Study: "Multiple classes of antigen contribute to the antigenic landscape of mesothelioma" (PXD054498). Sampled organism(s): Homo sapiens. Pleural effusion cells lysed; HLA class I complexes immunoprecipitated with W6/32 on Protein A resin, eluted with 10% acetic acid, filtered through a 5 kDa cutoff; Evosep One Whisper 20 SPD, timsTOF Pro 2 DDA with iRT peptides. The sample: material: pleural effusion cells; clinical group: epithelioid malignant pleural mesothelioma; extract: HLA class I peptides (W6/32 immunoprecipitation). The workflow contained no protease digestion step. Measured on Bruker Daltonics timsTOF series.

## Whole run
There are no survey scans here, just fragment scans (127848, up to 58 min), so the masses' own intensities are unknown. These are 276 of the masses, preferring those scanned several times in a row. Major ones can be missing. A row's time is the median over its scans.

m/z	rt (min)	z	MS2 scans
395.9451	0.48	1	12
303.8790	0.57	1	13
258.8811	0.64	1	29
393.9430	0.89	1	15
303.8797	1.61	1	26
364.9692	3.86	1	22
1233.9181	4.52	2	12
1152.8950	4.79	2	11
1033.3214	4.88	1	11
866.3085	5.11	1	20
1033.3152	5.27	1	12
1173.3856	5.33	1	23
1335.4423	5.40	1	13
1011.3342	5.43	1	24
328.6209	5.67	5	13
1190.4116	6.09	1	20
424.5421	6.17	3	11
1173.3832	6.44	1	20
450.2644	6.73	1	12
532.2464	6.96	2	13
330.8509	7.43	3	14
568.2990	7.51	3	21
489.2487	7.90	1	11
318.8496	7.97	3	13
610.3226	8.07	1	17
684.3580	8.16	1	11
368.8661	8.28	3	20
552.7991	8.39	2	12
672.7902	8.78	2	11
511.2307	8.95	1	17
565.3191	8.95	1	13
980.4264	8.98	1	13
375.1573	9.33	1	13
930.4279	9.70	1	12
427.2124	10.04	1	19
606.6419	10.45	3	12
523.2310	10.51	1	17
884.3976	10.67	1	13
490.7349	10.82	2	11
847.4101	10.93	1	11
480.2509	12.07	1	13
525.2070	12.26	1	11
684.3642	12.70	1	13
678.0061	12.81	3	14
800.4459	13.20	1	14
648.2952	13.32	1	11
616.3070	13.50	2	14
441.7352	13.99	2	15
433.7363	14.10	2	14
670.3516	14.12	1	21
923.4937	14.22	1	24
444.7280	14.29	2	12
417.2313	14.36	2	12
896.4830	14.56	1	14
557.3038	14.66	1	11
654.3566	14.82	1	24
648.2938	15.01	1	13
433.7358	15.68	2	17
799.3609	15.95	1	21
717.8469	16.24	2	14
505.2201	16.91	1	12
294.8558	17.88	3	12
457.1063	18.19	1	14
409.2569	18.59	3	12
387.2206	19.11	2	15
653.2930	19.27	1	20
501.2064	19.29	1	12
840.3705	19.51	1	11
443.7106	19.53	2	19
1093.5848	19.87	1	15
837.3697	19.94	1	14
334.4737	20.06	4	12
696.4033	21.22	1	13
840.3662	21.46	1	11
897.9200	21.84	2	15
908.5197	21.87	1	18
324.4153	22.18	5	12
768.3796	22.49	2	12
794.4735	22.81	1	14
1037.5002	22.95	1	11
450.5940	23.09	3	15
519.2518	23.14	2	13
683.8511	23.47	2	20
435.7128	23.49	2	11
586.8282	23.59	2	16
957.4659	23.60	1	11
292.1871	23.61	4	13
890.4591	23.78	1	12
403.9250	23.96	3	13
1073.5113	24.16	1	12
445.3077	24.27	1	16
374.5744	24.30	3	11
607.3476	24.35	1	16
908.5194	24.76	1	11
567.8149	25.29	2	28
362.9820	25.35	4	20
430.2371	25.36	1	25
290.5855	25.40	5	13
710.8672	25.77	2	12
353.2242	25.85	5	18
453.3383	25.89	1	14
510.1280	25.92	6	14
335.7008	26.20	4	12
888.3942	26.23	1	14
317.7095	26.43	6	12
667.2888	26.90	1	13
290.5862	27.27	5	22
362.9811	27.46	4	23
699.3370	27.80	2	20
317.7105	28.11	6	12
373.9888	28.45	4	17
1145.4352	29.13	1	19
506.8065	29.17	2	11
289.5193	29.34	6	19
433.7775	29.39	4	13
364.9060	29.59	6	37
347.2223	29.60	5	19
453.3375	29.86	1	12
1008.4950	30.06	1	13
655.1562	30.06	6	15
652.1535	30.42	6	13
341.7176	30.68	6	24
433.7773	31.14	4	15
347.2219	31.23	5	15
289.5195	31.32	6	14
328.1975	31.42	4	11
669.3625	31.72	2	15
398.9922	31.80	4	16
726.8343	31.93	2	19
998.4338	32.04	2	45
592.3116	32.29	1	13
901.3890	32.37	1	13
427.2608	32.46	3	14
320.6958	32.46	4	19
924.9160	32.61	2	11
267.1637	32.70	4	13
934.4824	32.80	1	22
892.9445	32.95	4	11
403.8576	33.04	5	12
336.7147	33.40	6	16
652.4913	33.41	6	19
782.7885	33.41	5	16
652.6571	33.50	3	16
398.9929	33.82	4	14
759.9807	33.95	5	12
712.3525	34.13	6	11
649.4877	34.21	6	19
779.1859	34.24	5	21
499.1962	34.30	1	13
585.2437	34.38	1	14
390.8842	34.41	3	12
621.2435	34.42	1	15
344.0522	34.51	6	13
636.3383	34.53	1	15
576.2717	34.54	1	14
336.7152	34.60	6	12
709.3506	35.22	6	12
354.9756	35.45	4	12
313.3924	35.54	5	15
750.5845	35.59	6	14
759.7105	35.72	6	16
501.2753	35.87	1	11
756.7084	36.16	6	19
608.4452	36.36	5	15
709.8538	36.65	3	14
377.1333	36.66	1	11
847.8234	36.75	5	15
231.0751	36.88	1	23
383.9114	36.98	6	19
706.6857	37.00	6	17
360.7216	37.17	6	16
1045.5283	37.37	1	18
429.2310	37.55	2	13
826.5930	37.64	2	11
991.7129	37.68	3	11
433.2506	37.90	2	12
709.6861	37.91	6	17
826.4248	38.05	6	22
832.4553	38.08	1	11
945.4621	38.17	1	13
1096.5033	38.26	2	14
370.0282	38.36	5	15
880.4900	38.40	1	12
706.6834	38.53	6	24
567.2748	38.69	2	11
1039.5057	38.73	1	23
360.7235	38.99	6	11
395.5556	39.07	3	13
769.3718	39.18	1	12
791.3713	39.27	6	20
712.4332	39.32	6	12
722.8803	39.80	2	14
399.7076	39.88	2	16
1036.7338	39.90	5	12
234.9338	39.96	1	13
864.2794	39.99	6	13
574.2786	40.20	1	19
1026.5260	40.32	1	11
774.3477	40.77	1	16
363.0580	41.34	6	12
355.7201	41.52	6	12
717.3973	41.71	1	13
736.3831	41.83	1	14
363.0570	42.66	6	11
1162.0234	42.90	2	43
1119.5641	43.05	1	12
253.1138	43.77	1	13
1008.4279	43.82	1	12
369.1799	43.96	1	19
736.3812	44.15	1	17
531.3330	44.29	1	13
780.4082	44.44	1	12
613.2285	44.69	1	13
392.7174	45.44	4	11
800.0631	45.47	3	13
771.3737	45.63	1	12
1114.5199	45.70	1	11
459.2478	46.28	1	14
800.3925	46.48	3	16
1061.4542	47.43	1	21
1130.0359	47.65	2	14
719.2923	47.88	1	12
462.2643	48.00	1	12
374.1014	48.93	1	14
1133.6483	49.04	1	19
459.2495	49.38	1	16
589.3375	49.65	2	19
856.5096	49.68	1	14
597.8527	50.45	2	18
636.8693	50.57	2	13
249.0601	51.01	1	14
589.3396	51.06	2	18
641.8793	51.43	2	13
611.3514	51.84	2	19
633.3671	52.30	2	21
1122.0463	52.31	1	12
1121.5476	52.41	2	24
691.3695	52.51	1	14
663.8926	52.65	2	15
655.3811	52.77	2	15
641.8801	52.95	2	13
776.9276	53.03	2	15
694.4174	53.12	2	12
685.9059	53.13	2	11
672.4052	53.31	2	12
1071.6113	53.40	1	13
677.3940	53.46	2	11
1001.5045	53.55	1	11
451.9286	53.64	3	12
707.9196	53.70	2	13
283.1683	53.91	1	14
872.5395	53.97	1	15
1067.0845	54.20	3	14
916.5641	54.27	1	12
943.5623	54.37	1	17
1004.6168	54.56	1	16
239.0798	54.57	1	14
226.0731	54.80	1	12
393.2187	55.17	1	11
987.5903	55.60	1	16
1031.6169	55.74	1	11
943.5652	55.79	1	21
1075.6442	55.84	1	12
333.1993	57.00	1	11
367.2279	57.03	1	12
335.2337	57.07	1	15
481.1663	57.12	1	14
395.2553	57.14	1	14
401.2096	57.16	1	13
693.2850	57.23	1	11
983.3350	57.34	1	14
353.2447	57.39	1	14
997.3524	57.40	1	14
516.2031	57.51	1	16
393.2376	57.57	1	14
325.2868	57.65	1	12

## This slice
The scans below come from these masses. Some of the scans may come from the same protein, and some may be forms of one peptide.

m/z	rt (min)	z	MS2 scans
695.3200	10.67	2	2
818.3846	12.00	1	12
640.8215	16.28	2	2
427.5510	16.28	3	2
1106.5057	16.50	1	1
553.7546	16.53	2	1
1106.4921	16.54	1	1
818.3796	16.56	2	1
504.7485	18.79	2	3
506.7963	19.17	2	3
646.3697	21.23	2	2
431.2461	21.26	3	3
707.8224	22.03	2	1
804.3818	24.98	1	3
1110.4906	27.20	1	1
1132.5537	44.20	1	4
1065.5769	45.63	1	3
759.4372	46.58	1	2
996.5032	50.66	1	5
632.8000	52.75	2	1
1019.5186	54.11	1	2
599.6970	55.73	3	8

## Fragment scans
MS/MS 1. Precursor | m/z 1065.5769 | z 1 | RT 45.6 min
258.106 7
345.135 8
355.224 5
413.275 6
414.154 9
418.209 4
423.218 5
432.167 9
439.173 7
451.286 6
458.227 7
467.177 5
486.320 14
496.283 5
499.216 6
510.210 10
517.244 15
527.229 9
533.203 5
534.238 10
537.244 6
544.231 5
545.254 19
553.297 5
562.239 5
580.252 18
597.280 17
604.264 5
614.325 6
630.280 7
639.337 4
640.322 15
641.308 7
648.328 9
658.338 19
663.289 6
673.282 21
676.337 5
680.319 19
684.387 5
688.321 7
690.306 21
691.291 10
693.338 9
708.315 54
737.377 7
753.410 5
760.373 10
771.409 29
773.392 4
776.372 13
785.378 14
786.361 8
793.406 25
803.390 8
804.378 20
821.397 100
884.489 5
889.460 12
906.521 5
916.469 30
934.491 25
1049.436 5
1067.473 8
Candidate peptides:
#1 LYSSEQLLI | fairly confident, 90%
Source protein: DNA damage-inducible transcript 4 protein (DDIT4, Q9NX09)
Fragment ions:
258.106 internal EQ
345.135 internal SEQ
432.167 internal SSEQ
458.227 internal SEQL
467.177 internal YSSE
486.320 y4
562.239 b5-H2O
580.252 b5
680.319 a6
684.387 y6-H2O
690.306 b6-H2O
691.291 b6-NH3
708.315 b6
771.409 y7-H2O
793.406 a7
803.390 b7-H2O
804.378 b7-NH3
821.397 b7
916.469 b8-H2O
934.491 b8

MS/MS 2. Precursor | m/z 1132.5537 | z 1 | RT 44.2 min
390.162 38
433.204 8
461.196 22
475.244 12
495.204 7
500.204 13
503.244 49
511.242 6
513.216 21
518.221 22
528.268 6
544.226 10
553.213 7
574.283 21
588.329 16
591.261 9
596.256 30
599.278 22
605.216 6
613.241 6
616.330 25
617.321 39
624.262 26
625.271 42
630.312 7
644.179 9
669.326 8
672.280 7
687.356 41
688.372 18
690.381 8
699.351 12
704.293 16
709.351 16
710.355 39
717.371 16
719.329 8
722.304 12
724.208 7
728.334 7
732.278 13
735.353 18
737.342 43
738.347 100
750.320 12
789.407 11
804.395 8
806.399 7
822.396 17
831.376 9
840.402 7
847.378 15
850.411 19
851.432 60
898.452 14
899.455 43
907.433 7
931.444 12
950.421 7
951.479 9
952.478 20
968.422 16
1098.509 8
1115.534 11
Candidate peptides:
#1 AYPEYLITY | fairly confident, 90%
Source protein: Poly [ADP-ribose] polymerase tankyrase-1 (TNKS, O95271) (or a close relative)
Fragment ions:
433.204 a4
461.196 b4
624.262 b5
709.351 a6
719.329 b6-H2O
737.342 b6
850.411 b7
898.452 y7
951.479 b8
1115.534 parent-NH3

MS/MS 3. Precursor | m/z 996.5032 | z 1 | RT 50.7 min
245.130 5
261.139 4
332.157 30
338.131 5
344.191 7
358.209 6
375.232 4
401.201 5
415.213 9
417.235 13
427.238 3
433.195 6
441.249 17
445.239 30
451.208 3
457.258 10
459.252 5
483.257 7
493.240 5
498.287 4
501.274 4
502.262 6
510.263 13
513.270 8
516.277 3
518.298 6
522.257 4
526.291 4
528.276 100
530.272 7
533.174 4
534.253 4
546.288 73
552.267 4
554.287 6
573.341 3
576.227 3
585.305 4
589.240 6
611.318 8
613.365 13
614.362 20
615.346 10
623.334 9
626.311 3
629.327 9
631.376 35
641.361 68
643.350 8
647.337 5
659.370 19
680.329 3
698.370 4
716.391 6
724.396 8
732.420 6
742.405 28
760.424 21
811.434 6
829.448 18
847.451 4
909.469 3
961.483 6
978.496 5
Candidate peptides:
#1 SPFLTITSM | confident, 99%
Source protein: Dolichyl-diphosphooligosaccharide--protein glycosyltransferase subunit 1 (RPN1, P04843)
Fragment ions:
245.130 internal PF
332.157 b3
338.131 y3
358.209 internal PFL
427.238 b4-H2O
445.239 b4
459.252 internal PFLT
518.298 a5
528.276 b5-H2O
534.253 y5-H2O
546.288 b5
552.267 y5
631.376 a6
641.361 b6-H2O
647.337 y6-H2O
659.370 b6
732.420 a7
742.405 b7-H2O
760.424 b7
829.448 b8-H2O
847.451 b8
909.469 y8
978.496 parent-H2O

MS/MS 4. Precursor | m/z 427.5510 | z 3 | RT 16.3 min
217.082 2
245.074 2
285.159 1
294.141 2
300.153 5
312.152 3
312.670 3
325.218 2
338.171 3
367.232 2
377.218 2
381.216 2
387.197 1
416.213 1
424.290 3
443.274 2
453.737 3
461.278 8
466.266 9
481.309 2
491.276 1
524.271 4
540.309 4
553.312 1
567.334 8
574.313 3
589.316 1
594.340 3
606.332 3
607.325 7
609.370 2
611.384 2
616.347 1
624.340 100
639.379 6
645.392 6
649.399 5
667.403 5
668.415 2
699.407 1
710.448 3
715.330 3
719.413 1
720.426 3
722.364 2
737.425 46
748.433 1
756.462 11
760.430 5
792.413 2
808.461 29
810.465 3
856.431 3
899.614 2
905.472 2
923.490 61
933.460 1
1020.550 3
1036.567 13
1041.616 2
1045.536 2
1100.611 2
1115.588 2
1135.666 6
Candidate peptides:
#1 DEIDAIGTKRY | confident, 99%
Source protein: 26S proteasome regulatory subunit 4 (PSMC1, P62191)
Fragment ions:
217.082 a2
245.074 b2
300.153 internal IDA
312.670 y5(2+)
338.171 y2
443.274 internal GTKR
453.737 y8-NH3(2+)
466.266 y3
567.334 y4
574.313 y10-H2O(2+)
606.332 y5-H2O
607.325 y5-NH3
624.340 y5
719.413 y6-H2O
737.425 y6
808.461 y7
905.472 y8-H2O
923.490 y8
1036.567 y9

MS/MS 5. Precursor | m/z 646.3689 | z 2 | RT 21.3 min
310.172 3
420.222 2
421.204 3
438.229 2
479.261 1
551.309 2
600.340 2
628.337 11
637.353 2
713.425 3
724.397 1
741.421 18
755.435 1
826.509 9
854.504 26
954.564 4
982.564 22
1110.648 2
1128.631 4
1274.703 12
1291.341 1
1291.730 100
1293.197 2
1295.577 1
Candidate peptides:
#1 RVVGSELIQKY | confident, 99%
Source protein: 26S proteasome regulatory subunit 4 (PSMC1, P62191)
Fragment ions:
310.172 y2
420.222 y3-H2O
421.204 y3-NH3
438.229 y3
551.309 y4
600.340 a6
628.337 b6
637.353 parent-H2O(2+)
713.425 a7
724.397 b7-NH3
741.421 b7
826.509 a8
854.504 b8
954.564 a9
982.564 b9
1110.648 b10
1291.730 parent

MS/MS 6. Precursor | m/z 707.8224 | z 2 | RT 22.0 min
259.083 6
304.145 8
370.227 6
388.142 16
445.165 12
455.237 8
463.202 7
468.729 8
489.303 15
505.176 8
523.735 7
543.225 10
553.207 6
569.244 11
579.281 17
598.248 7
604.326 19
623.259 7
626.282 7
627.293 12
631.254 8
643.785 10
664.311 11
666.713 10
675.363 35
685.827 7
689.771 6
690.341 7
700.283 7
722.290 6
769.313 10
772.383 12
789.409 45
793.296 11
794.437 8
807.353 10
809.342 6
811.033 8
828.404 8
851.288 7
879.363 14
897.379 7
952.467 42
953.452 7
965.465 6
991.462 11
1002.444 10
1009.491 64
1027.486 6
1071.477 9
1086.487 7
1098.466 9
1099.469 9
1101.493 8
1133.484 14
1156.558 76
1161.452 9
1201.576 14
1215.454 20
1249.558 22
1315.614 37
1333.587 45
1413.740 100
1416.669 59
Candidate peptides:
#1 EEFGYNADTQKL | confident, 99%
Source protein: Arfaptin-1 (ARFIP1, P53367)
Fragment ions:
445.165 b4-H2O
489.303 y4
604.326 y5
675.363 y6
772.383 y7-NH3
789.409 y7
952.467 y8
1009.491 y9
1156.558 y10

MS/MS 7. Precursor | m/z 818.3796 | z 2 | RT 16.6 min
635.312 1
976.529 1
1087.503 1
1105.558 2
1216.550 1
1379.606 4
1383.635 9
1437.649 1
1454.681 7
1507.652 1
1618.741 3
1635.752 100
Candidate peptides:
#1 KQYESARIEYDAY | confident, 99%
Source protein: Arfaptin-1 (ARFIP1, P53367)
Fragment ions:
976.529 b8
1087.503 y9
1105.558 b9
1216.550 y10
1379.606 y11
1383.635 b11
1437.649 b12-NH3
1454.681 b12
1507.652 y12
1635.752 parent

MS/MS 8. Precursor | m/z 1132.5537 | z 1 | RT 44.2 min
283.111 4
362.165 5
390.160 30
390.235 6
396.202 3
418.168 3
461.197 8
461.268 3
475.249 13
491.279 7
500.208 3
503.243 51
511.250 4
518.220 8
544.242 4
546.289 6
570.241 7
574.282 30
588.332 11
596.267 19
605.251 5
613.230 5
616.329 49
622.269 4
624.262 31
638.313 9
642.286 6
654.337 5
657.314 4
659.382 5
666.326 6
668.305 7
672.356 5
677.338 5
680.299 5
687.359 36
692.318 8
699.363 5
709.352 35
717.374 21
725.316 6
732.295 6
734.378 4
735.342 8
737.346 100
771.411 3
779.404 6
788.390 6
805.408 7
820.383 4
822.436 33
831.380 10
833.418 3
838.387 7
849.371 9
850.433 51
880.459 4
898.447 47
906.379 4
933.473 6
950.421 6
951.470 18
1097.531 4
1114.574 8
The same precursor as scan 2 and at about the same time. Recurring here: scan 2's b4, b5, b6, b8 and y7.
Candidate peptides:
#1 AYPEYLITY | confident, 99%
Source protein: Poly [ADP-ribose] polymerase tankyrase-1 (TNKS, O95271) (or a close relative)
Fragment ions:
390.160 internal YPE
390.235 internal YLI
396.202 y3
461.197 b4
491.279 y4-H2O
503.243 internal PEYL
596.267 a5
616.329 internal PEYLI
624.262 b5
654.337 y5-H2O
672.356 y5
709.352 a6
717.374 internal PEYLIT
737.346 b6
822.436 a7
850.433 b7
898.447 y7
933.473 b8-H2O
951.470 b8

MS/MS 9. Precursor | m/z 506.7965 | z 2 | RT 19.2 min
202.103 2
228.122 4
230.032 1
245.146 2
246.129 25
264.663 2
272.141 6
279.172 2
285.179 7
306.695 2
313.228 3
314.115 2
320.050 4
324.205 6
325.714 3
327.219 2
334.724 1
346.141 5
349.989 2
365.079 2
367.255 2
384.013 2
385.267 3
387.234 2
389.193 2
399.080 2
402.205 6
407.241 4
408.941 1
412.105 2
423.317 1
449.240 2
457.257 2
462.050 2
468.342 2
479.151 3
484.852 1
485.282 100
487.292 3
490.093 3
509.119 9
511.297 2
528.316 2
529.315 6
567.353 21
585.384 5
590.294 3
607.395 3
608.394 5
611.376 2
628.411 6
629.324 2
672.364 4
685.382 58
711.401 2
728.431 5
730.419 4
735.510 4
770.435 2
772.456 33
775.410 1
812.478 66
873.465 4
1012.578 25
Candidate peptides: no confident match

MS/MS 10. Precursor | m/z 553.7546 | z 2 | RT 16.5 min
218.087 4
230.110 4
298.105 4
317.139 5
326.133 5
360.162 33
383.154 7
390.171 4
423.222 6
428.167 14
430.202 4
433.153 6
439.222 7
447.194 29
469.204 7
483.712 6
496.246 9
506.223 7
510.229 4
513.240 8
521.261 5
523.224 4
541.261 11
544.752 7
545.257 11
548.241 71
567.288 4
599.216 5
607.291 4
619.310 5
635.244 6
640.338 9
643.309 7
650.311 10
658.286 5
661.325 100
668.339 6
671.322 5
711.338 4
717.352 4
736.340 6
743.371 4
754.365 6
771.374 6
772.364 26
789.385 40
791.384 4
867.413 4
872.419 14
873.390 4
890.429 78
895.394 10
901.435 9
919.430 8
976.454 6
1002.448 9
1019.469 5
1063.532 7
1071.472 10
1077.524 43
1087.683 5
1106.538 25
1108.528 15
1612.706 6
Candidate peptides:
#1 SETQITSHGF | confident, 99%
Source protein: Arfaptin-1 (ARFIP1, P53367)
Fragment ions:
230.110 internal TQ
360.162 y3
439.222 internal ITSH
447.194 y4
541.261 b5-H2O
544.752 parent-H2O(2+)
548.241 y5
661.325 y6
771.374 y7-H2O
789.385 y7
872.419 y8-H2O
890.429 y8
1002.448 y9-NH3
1019.469 y9

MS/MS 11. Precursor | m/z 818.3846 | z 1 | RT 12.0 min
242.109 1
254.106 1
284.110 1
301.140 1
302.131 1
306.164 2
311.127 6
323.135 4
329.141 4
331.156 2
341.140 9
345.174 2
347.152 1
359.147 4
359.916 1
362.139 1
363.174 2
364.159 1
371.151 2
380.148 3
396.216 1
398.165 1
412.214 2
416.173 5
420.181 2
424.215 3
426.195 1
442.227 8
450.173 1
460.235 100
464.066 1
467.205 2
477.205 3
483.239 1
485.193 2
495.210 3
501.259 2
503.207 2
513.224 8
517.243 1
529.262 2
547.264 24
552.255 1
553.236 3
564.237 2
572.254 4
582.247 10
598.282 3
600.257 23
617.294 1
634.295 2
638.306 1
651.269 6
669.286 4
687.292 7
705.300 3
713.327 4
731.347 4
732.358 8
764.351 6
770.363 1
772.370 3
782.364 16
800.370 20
Candidate peptides:
#1 SPSSPGSSL | fairly confident, 90%
#2 SSPSPGSSL | doubtful, 5%
Source protein: Poly [ADP-ribose] polymerase tankyrase-1 (TNKS, O95271)
Fragment ions for the first candidate:
242.109 internal SPG
306.164 y3
329.141 internal SSPG
331.156 a4
341.140 b4-H2O
345.174 y4-H2O
359.147 b4
426.195 internal PSSPG
442.227 y5-H2O
460.235 y5
495.210 b6-H2O
513.224 b6
529.262 y6-H2O
547.264 y6
572.254 a7
582.247 b7-H2O
600.257 b7
634.295 y7
669.286 b8-H2O
687.292 b8
713.327 y8-H2O
731.347 y8
800.370 parent-H2O

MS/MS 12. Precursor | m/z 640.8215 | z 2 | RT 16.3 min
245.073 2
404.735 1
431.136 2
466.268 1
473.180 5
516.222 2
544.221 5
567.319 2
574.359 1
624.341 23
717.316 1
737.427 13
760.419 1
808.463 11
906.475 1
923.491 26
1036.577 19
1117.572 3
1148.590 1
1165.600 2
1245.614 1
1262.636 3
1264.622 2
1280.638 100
The same neutral mass as scan 4, at another charge and at about the same time. Shared peaks include that scan's b2, y3, y5, y6, y7, y8 and y9.
Candidate peptides:
#1 DEIDAIGTKRY | confident, 99%
Source protein: 26S proteasome regulatory subunit 4 (PSMC1, P62191)
Fragment ions:
245.073 b2
404.735 y7(2+)
466.268 y3
473.180 b4
516.222 a5
544.221 b5
567.319 y4
624.341 y5
737.427 y6
808.463 y7
906.475 y8-NH3
923.491 y8
1036.577 y9
1148.590 y10-NH3
1165.600 y10
1280.638 parent

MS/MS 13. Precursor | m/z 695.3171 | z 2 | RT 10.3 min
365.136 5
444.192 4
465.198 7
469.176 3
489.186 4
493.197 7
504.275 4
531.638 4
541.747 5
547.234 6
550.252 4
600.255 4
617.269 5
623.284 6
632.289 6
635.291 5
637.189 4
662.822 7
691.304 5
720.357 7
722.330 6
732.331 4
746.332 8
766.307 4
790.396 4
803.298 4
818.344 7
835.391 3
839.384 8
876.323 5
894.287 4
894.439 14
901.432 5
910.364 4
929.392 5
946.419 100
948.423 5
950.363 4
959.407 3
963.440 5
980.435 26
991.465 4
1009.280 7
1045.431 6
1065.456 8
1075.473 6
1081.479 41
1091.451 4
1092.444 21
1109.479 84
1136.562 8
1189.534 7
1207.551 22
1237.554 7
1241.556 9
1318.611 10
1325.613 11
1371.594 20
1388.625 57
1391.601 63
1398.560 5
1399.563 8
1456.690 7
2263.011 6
Candidate peptides:
#1 AENSSKSNQYVY | confident, 99%
Source protein: Poly [ADP-ribose] polymerase tankyrase-1 (TNKS, O95271) (or a close relative)
Fragment ions:
444.192 y3
465.198 b9-NH3(2+)
489.186 b5
493.197 internal SNQY
600.255 b6-NH3
617.269 b6
818.344 b8
901.432 y7
929.392 b9-NH3
946.419 b9
1075.473 y9
1081.479 a10
1091.451 b10-H2O
1092.444 b10-NH3
1109.479 b10
1189.534 y10
1318.611 y11

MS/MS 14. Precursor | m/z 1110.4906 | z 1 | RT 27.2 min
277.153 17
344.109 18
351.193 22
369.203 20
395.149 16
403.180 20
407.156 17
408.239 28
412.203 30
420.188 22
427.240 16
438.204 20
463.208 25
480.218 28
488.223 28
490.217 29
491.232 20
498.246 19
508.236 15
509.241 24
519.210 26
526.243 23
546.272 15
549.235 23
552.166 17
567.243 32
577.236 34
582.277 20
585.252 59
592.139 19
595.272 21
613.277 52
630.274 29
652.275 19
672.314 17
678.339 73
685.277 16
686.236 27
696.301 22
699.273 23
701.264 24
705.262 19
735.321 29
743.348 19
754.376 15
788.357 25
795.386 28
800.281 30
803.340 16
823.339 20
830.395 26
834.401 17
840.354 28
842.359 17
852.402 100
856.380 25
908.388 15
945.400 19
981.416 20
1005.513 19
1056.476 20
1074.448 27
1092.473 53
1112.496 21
Candidate peptides:
#1 EEGPLSTGSSF | confident, 99%
Source protein: 17S U2 SnRNP complex component HTATSF1 (HTATSF1, O43719)
Fragment ions:
480.218 y5-H2O
498.246 a5
508.236 b5-H2O
526.243 b5
567.243 y6-H2O
585.252 y6
595.272 b6-H2O
613.277 b6
696.301 b7-H2O
795.386 y8
834.401 y9-H2O
840.354 b9-H2O
852.402 y9
945.400 b10
981.416 y10
1092.473 parent-H2O

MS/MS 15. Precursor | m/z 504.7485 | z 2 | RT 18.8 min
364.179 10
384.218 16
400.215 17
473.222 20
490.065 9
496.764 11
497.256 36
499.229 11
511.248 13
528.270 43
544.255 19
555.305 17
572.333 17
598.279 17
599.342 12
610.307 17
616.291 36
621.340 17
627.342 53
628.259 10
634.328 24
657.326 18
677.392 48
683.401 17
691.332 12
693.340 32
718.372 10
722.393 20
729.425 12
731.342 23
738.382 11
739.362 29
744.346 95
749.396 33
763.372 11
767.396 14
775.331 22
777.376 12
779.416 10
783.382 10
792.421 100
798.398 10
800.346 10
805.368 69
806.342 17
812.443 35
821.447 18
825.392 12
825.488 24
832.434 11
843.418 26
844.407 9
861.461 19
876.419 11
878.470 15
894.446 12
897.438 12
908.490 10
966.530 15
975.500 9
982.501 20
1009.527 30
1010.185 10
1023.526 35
Candidate peptides:
#1 SEDGKVQVF | confident, 99%
Source protein: Vacuolar protein sorting-associated protein 41 homolog (VPS41, P49754)
Fragment ions:
400.215 internal DGKV
598.279 b6-H2O
616.291 b6
677.392 y6
744.346 b7
792.421 y7
843.418 b8
844.407 b8 isotope

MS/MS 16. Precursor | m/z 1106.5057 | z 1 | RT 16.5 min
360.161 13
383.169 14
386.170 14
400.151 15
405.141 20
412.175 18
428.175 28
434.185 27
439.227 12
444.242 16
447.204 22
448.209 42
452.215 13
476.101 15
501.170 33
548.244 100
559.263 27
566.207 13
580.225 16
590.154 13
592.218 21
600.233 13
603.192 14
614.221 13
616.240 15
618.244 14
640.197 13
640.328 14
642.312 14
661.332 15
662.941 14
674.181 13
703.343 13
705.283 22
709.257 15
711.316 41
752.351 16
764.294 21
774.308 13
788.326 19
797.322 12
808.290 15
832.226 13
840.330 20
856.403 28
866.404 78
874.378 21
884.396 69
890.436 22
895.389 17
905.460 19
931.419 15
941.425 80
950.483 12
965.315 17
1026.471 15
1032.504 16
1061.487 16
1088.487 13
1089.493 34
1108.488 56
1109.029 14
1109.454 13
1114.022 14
Same neutral mass as scan 10, at another charge and at about the same time. Recurring here: that scan's y3, y4, y5, y6 and y8.
Candidate peptides:
#1 SETQITSHGF | confident, 99%
Source protein: Arfaptin-1 (ARFIP1, P53367)
Fragment ions:
360.161 y3
383.169 internal TSHG
439.227 internal ITSH
444.242 internal TQIT
447.204 y4
548.244 y5
559.263 b5
642.312 b6-H2O
661.332 y6
856.403 a8
866.404 b8-H2O
884.396 b8
890.436 y8
941.425 b9
1088.487 parent-H2O
1089.493 parent-NH3

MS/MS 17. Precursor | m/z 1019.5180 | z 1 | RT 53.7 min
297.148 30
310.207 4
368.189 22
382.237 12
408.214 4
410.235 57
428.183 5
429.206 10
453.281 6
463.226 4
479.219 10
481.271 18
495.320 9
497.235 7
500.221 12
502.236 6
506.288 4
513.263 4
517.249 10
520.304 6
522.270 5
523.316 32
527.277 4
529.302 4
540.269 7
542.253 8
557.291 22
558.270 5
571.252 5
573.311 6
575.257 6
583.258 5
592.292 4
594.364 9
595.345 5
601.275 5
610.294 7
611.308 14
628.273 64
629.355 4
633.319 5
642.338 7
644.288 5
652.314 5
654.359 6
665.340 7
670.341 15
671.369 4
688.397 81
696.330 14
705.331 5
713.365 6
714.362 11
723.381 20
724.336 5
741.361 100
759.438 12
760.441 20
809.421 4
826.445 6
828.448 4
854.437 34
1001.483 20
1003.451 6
Candidate peptides:
#1 MEAPAAGLFL | leaning, 80%
#2 MEAPAQLLF | doubtful, 20%
Source protein: Dolichyl-diphosphooligosaccharide--protein glycosyltransferase subunit 1 (RPN1, P04843), if the peptide is right
Fragment ions for the first candidate:
410.235 internal PAAGL
500.221 b5
520.304 y5
571.252 b6
628.273 b7
688.397 y7
713.365 a8
741.361 b8
759.438 y8
1001.483 parent-H2O

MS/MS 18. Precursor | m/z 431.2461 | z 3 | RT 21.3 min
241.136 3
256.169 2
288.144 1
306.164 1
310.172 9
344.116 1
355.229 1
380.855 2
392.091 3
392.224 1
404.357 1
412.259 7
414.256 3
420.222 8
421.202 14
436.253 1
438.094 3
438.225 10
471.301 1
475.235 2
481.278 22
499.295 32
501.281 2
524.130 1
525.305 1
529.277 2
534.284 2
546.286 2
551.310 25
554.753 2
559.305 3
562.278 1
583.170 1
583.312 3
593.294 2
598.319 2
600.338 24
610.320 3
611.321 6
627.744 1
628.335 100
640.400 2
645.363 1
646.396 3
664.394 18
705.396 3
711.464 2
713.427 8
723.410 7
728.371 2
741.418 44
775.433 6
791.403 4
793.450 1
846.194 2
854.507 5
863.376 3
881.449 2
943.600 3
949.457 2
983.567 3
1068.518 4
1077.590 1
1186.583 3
The same neutral mass as scan 5, in a different charge state and at about the same time. Shared peaks include scan 5's b6, b7, b8, y2, y3 and y4.
Candidate peptides:
#1 RVVGSELIQKY | confident, 99%
Source protein: 26S proteasome regulatory subunit 4 (PSMC1, P62191)
Fragment ions:
241.136 b5-H2O(2+)
256.169 b2
306.164 b6-NH3(2+)
310.172 y2
355.229 b3
412.259 b4
420.222 y3-H2O
421.202 y3-NH3
438.225 y3
471.301 a5
481.278 b5-H2O
499.295 b5
534.284 y4-NH3
551.310 y4
559.305 y10-H2O(2+)
600.338 a6
610.320 b6-H2O
611.321 b6-NH3
628.335 b6
664.394 y5
713.427 a7
723.410 b7-H2O
741.418 b7
775.433 y6-H2O
793.450 y6
854.507 b8

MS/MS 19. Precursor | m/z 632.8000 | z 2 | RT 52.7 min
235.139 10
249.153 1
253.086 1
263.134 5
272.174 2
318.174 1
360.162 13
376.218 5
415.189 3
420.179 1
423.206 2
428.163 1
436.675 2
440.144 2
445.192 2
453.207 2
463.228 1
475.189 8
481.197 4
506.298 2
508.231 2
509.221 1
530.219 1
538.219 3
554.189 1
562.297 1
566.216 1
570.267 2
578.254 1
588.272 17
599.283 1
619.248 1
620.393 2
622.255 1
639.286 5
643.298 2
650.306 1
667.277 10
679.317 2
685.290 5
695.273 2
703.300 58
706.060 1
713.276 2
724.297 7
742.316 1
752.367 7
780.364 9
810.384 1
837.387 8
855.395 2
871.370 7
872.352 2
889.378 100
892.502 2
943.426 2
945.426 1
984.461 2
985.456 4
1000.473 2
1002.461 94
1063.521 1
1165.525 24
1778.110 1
Candidate peptides:
#1 VYLWDLDHGF | confident, 99%
Source protein: F-actin-capping protein subunit beta (CAPZB, P47756)
Fragment ions:
235.139 a2
253.086 internal DH
263.134 b2
360.162 y3
376.218 b3
415.189 internal LWD
445.192 y7(2+)
463.228 internal YLW
475.189 y4
481.197 internal DLDH
530.219 internal WDLD
562.297 b4
570.267 y5-H2O
578.254 internal YLWD
588.272 y5
685.290 y6-H2O
703.300 y6
871.370 y7-H2O
889.378 y7
984.461 y8-H2O
1002.461 y8
1165.525 y9

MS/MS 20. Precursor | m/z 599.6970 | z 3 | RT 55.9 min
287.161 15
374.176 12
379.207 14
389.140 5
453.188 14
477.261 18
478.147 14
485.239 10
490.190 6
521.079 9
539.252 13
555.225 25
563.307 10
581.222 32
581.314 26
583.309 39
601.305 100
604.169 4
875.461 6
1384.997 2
Candidate peptides: no reliable match

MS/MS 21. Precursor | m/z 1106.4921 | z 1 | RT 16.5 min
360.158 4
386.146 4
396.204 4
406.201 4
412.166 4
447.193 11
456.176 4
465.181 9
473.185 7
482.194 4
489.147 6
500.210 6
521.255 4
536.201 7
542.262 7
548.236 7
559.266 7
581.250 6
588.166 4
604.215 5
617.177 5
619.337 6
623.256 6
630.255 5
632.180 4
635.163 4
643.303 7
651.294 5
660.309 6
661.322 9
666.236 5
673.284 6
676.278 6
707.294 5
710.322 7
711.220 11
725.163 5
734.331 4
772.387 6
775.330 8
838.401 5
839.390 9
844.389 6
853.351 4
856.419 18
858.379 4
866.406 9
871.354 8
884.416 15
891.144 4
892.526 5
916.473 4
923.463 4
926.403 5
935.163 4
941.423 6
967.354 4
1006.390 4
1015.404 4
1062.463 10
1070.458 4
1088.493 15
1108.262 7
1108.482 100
The same neutral mass as scan 10, in a different charge state and at about the same time. Recurring here: that scan's y3, y4, y5 and y6.
Candidate peptides:
#1 SETQITSHGF | fairly confident, 90%
Source protein: Arfaptin-1 (ARFIP1, P53367)
Fragment ions:
360.158 y3
447.193 y4
548.236 y5
559.266 b5
660.309 b6
661.322 y6
866.406 b8-H2O
884.416 b8
941.423 b9
1088.493 parent-H2O

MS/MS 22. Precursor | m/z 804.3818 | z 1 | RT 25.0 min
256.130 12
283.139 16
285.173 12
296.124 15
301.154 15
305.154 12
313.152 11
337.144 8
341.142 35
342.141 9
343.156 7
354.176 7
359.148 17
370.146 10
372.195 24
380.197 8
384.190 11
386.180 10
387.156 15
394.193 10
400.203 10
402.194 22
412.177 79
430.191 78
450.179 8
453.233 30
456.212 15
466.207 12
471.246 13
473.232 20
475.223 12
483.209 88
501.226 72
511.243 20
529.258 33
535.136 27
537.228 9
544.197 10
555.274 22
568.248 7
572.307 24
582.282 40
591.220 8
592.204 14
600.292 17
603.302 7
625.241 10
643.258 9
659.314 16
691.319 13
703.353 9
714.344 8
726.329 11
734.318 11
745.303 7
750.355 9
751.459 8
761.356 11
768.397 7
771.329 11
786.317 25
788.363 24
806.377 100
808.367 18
Candidate peptides:
#1 AESAAAVW | fairly confident, 95%
Source protein: E3 ubiquitin-protein ligase RNF187 (RNF187, Q5TA31)
Fragment ions:
301.154 internal SAAA
341.142 b4-H2O
342.141 b4-H2O isotope
359.148 b4
402.194 a5
412.177 b5-H2O
430.191 b5
473.232 a6
483.209 b6-H2O
501.226 b6
572.307 a7
582.282 b7-H2O
600.292 b7

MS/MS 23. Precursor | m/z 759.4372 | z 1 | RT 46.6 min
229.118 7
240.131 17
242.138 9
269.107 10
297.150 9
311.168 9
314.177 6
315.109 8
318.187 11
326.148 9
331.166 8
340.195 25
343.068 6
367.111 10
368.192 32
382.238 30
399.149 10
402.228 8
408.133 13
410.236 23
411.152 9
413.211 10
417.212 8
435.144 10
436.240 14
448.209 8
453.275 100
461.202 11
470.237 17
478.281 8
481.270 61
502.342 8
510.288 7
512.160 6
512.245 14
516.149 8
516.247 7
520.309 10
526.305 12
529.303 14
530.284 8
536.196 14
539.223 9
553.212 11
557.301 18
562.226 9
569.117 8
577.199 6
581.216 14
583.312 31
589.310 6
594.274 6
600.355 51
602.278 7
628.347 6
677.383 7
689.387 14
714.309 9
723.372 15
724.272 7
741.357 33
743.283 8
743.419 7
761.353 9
Candidate peptides:
#1 APAAGLFL | fairly confident, 90%
Source protein: Dolichyl-diphosphooligosaccharide--protein glycosyltransferase subunit 1 (RPN1, P04843)
Fragment ions:
240.131 b3
311.168 b4
340.195 a5
368.192 b5
453.275 a6
481.270 b6
520.309 y5
628.347 b7

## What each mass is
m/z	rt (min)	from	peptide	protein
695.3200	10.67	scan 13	AENSSKSNQYVY	TNKS (or a close relative)
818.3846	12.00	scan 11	SPSSPGSSL	TNKS
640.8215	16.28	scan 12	DEIDAIGTKRY	PSMC1
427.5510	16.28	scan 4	DEIDAIGTKRY	PSMC1
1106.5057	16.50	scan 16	SETQITSHGF	ARFIP1
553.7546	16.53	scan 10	SETQITSHGF	ARFIP1
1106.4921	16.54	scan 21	SETQITSHGF	ARFIP1
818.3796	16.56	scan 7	KQYESARIEYDAY	ARFIP1
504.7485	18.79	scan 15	SEDGKVQVF	VPS41
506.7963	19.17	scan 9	unknown	-
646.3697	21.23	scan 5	RVVGSELIQKY	PSMC1
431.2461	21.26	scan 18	RVVGSELIQKY	PSMC1
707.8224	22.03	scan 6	EEFGYNADTQKL	ARFIP1
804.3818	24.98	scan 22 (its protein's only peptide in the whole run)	AESAAAVW	RNF187 (rests on one peptide)
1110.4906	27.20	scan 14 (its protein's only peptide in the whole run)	EEGPLSTGSSF	HTATSF1 (rests on one peptide)
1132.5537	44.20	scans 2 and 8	AYPEYLITY	TNKS (or a close relative)
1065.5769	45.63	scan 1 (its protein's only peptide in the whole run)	LYSSEQLLI	DDIT4 (rests on one peptide)
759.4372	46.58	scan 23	APAAGLFL	RPN1
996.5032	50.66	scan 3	SPFLTITSM	RPN1
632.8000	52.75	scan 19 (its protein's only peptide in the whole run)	VYLWDLDHGF	CAPZB (rests on one peptide)
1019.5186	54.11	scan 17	MEAPAAGLFL (uncertain)	RPN1, if the peptide is right
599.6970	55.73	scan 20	unknown	-

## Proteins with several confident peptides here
- Scans 2, 8, 11 and 13: 3 peptides of Poly [ADP-ribose] polymerase tankyrase-1 (TNKS, O95271). These scans cover residues 142-150, 1215-1226 and 1300-1308 of its 1327 residues. 2 of the peptides could also come from a close relative.
- Scans 3 and 23: 2 peptides of Dolichyl-diphosphooligosaccharide--protein glycosyltransferase subunit 1 (RPN1, P04843). These scans cover residues 3-10 and 222-230 of its 607 residues. Scan 17 may belong here too.
- Scans 4, 5, 12 and 18: 2 peptides of 26S proteasome regulatory subunit 4 (PSMC1, P62191). These scans cover residues 249-259 and 285-295 of its 440 residues.
- Scans 6, 7, 10, 16 and 21: 3 peptides of Arfaptin-1 (ARFIP1, P53367). These scans cover residues 44-53, 212-223 and 258-270 of its 373 residues.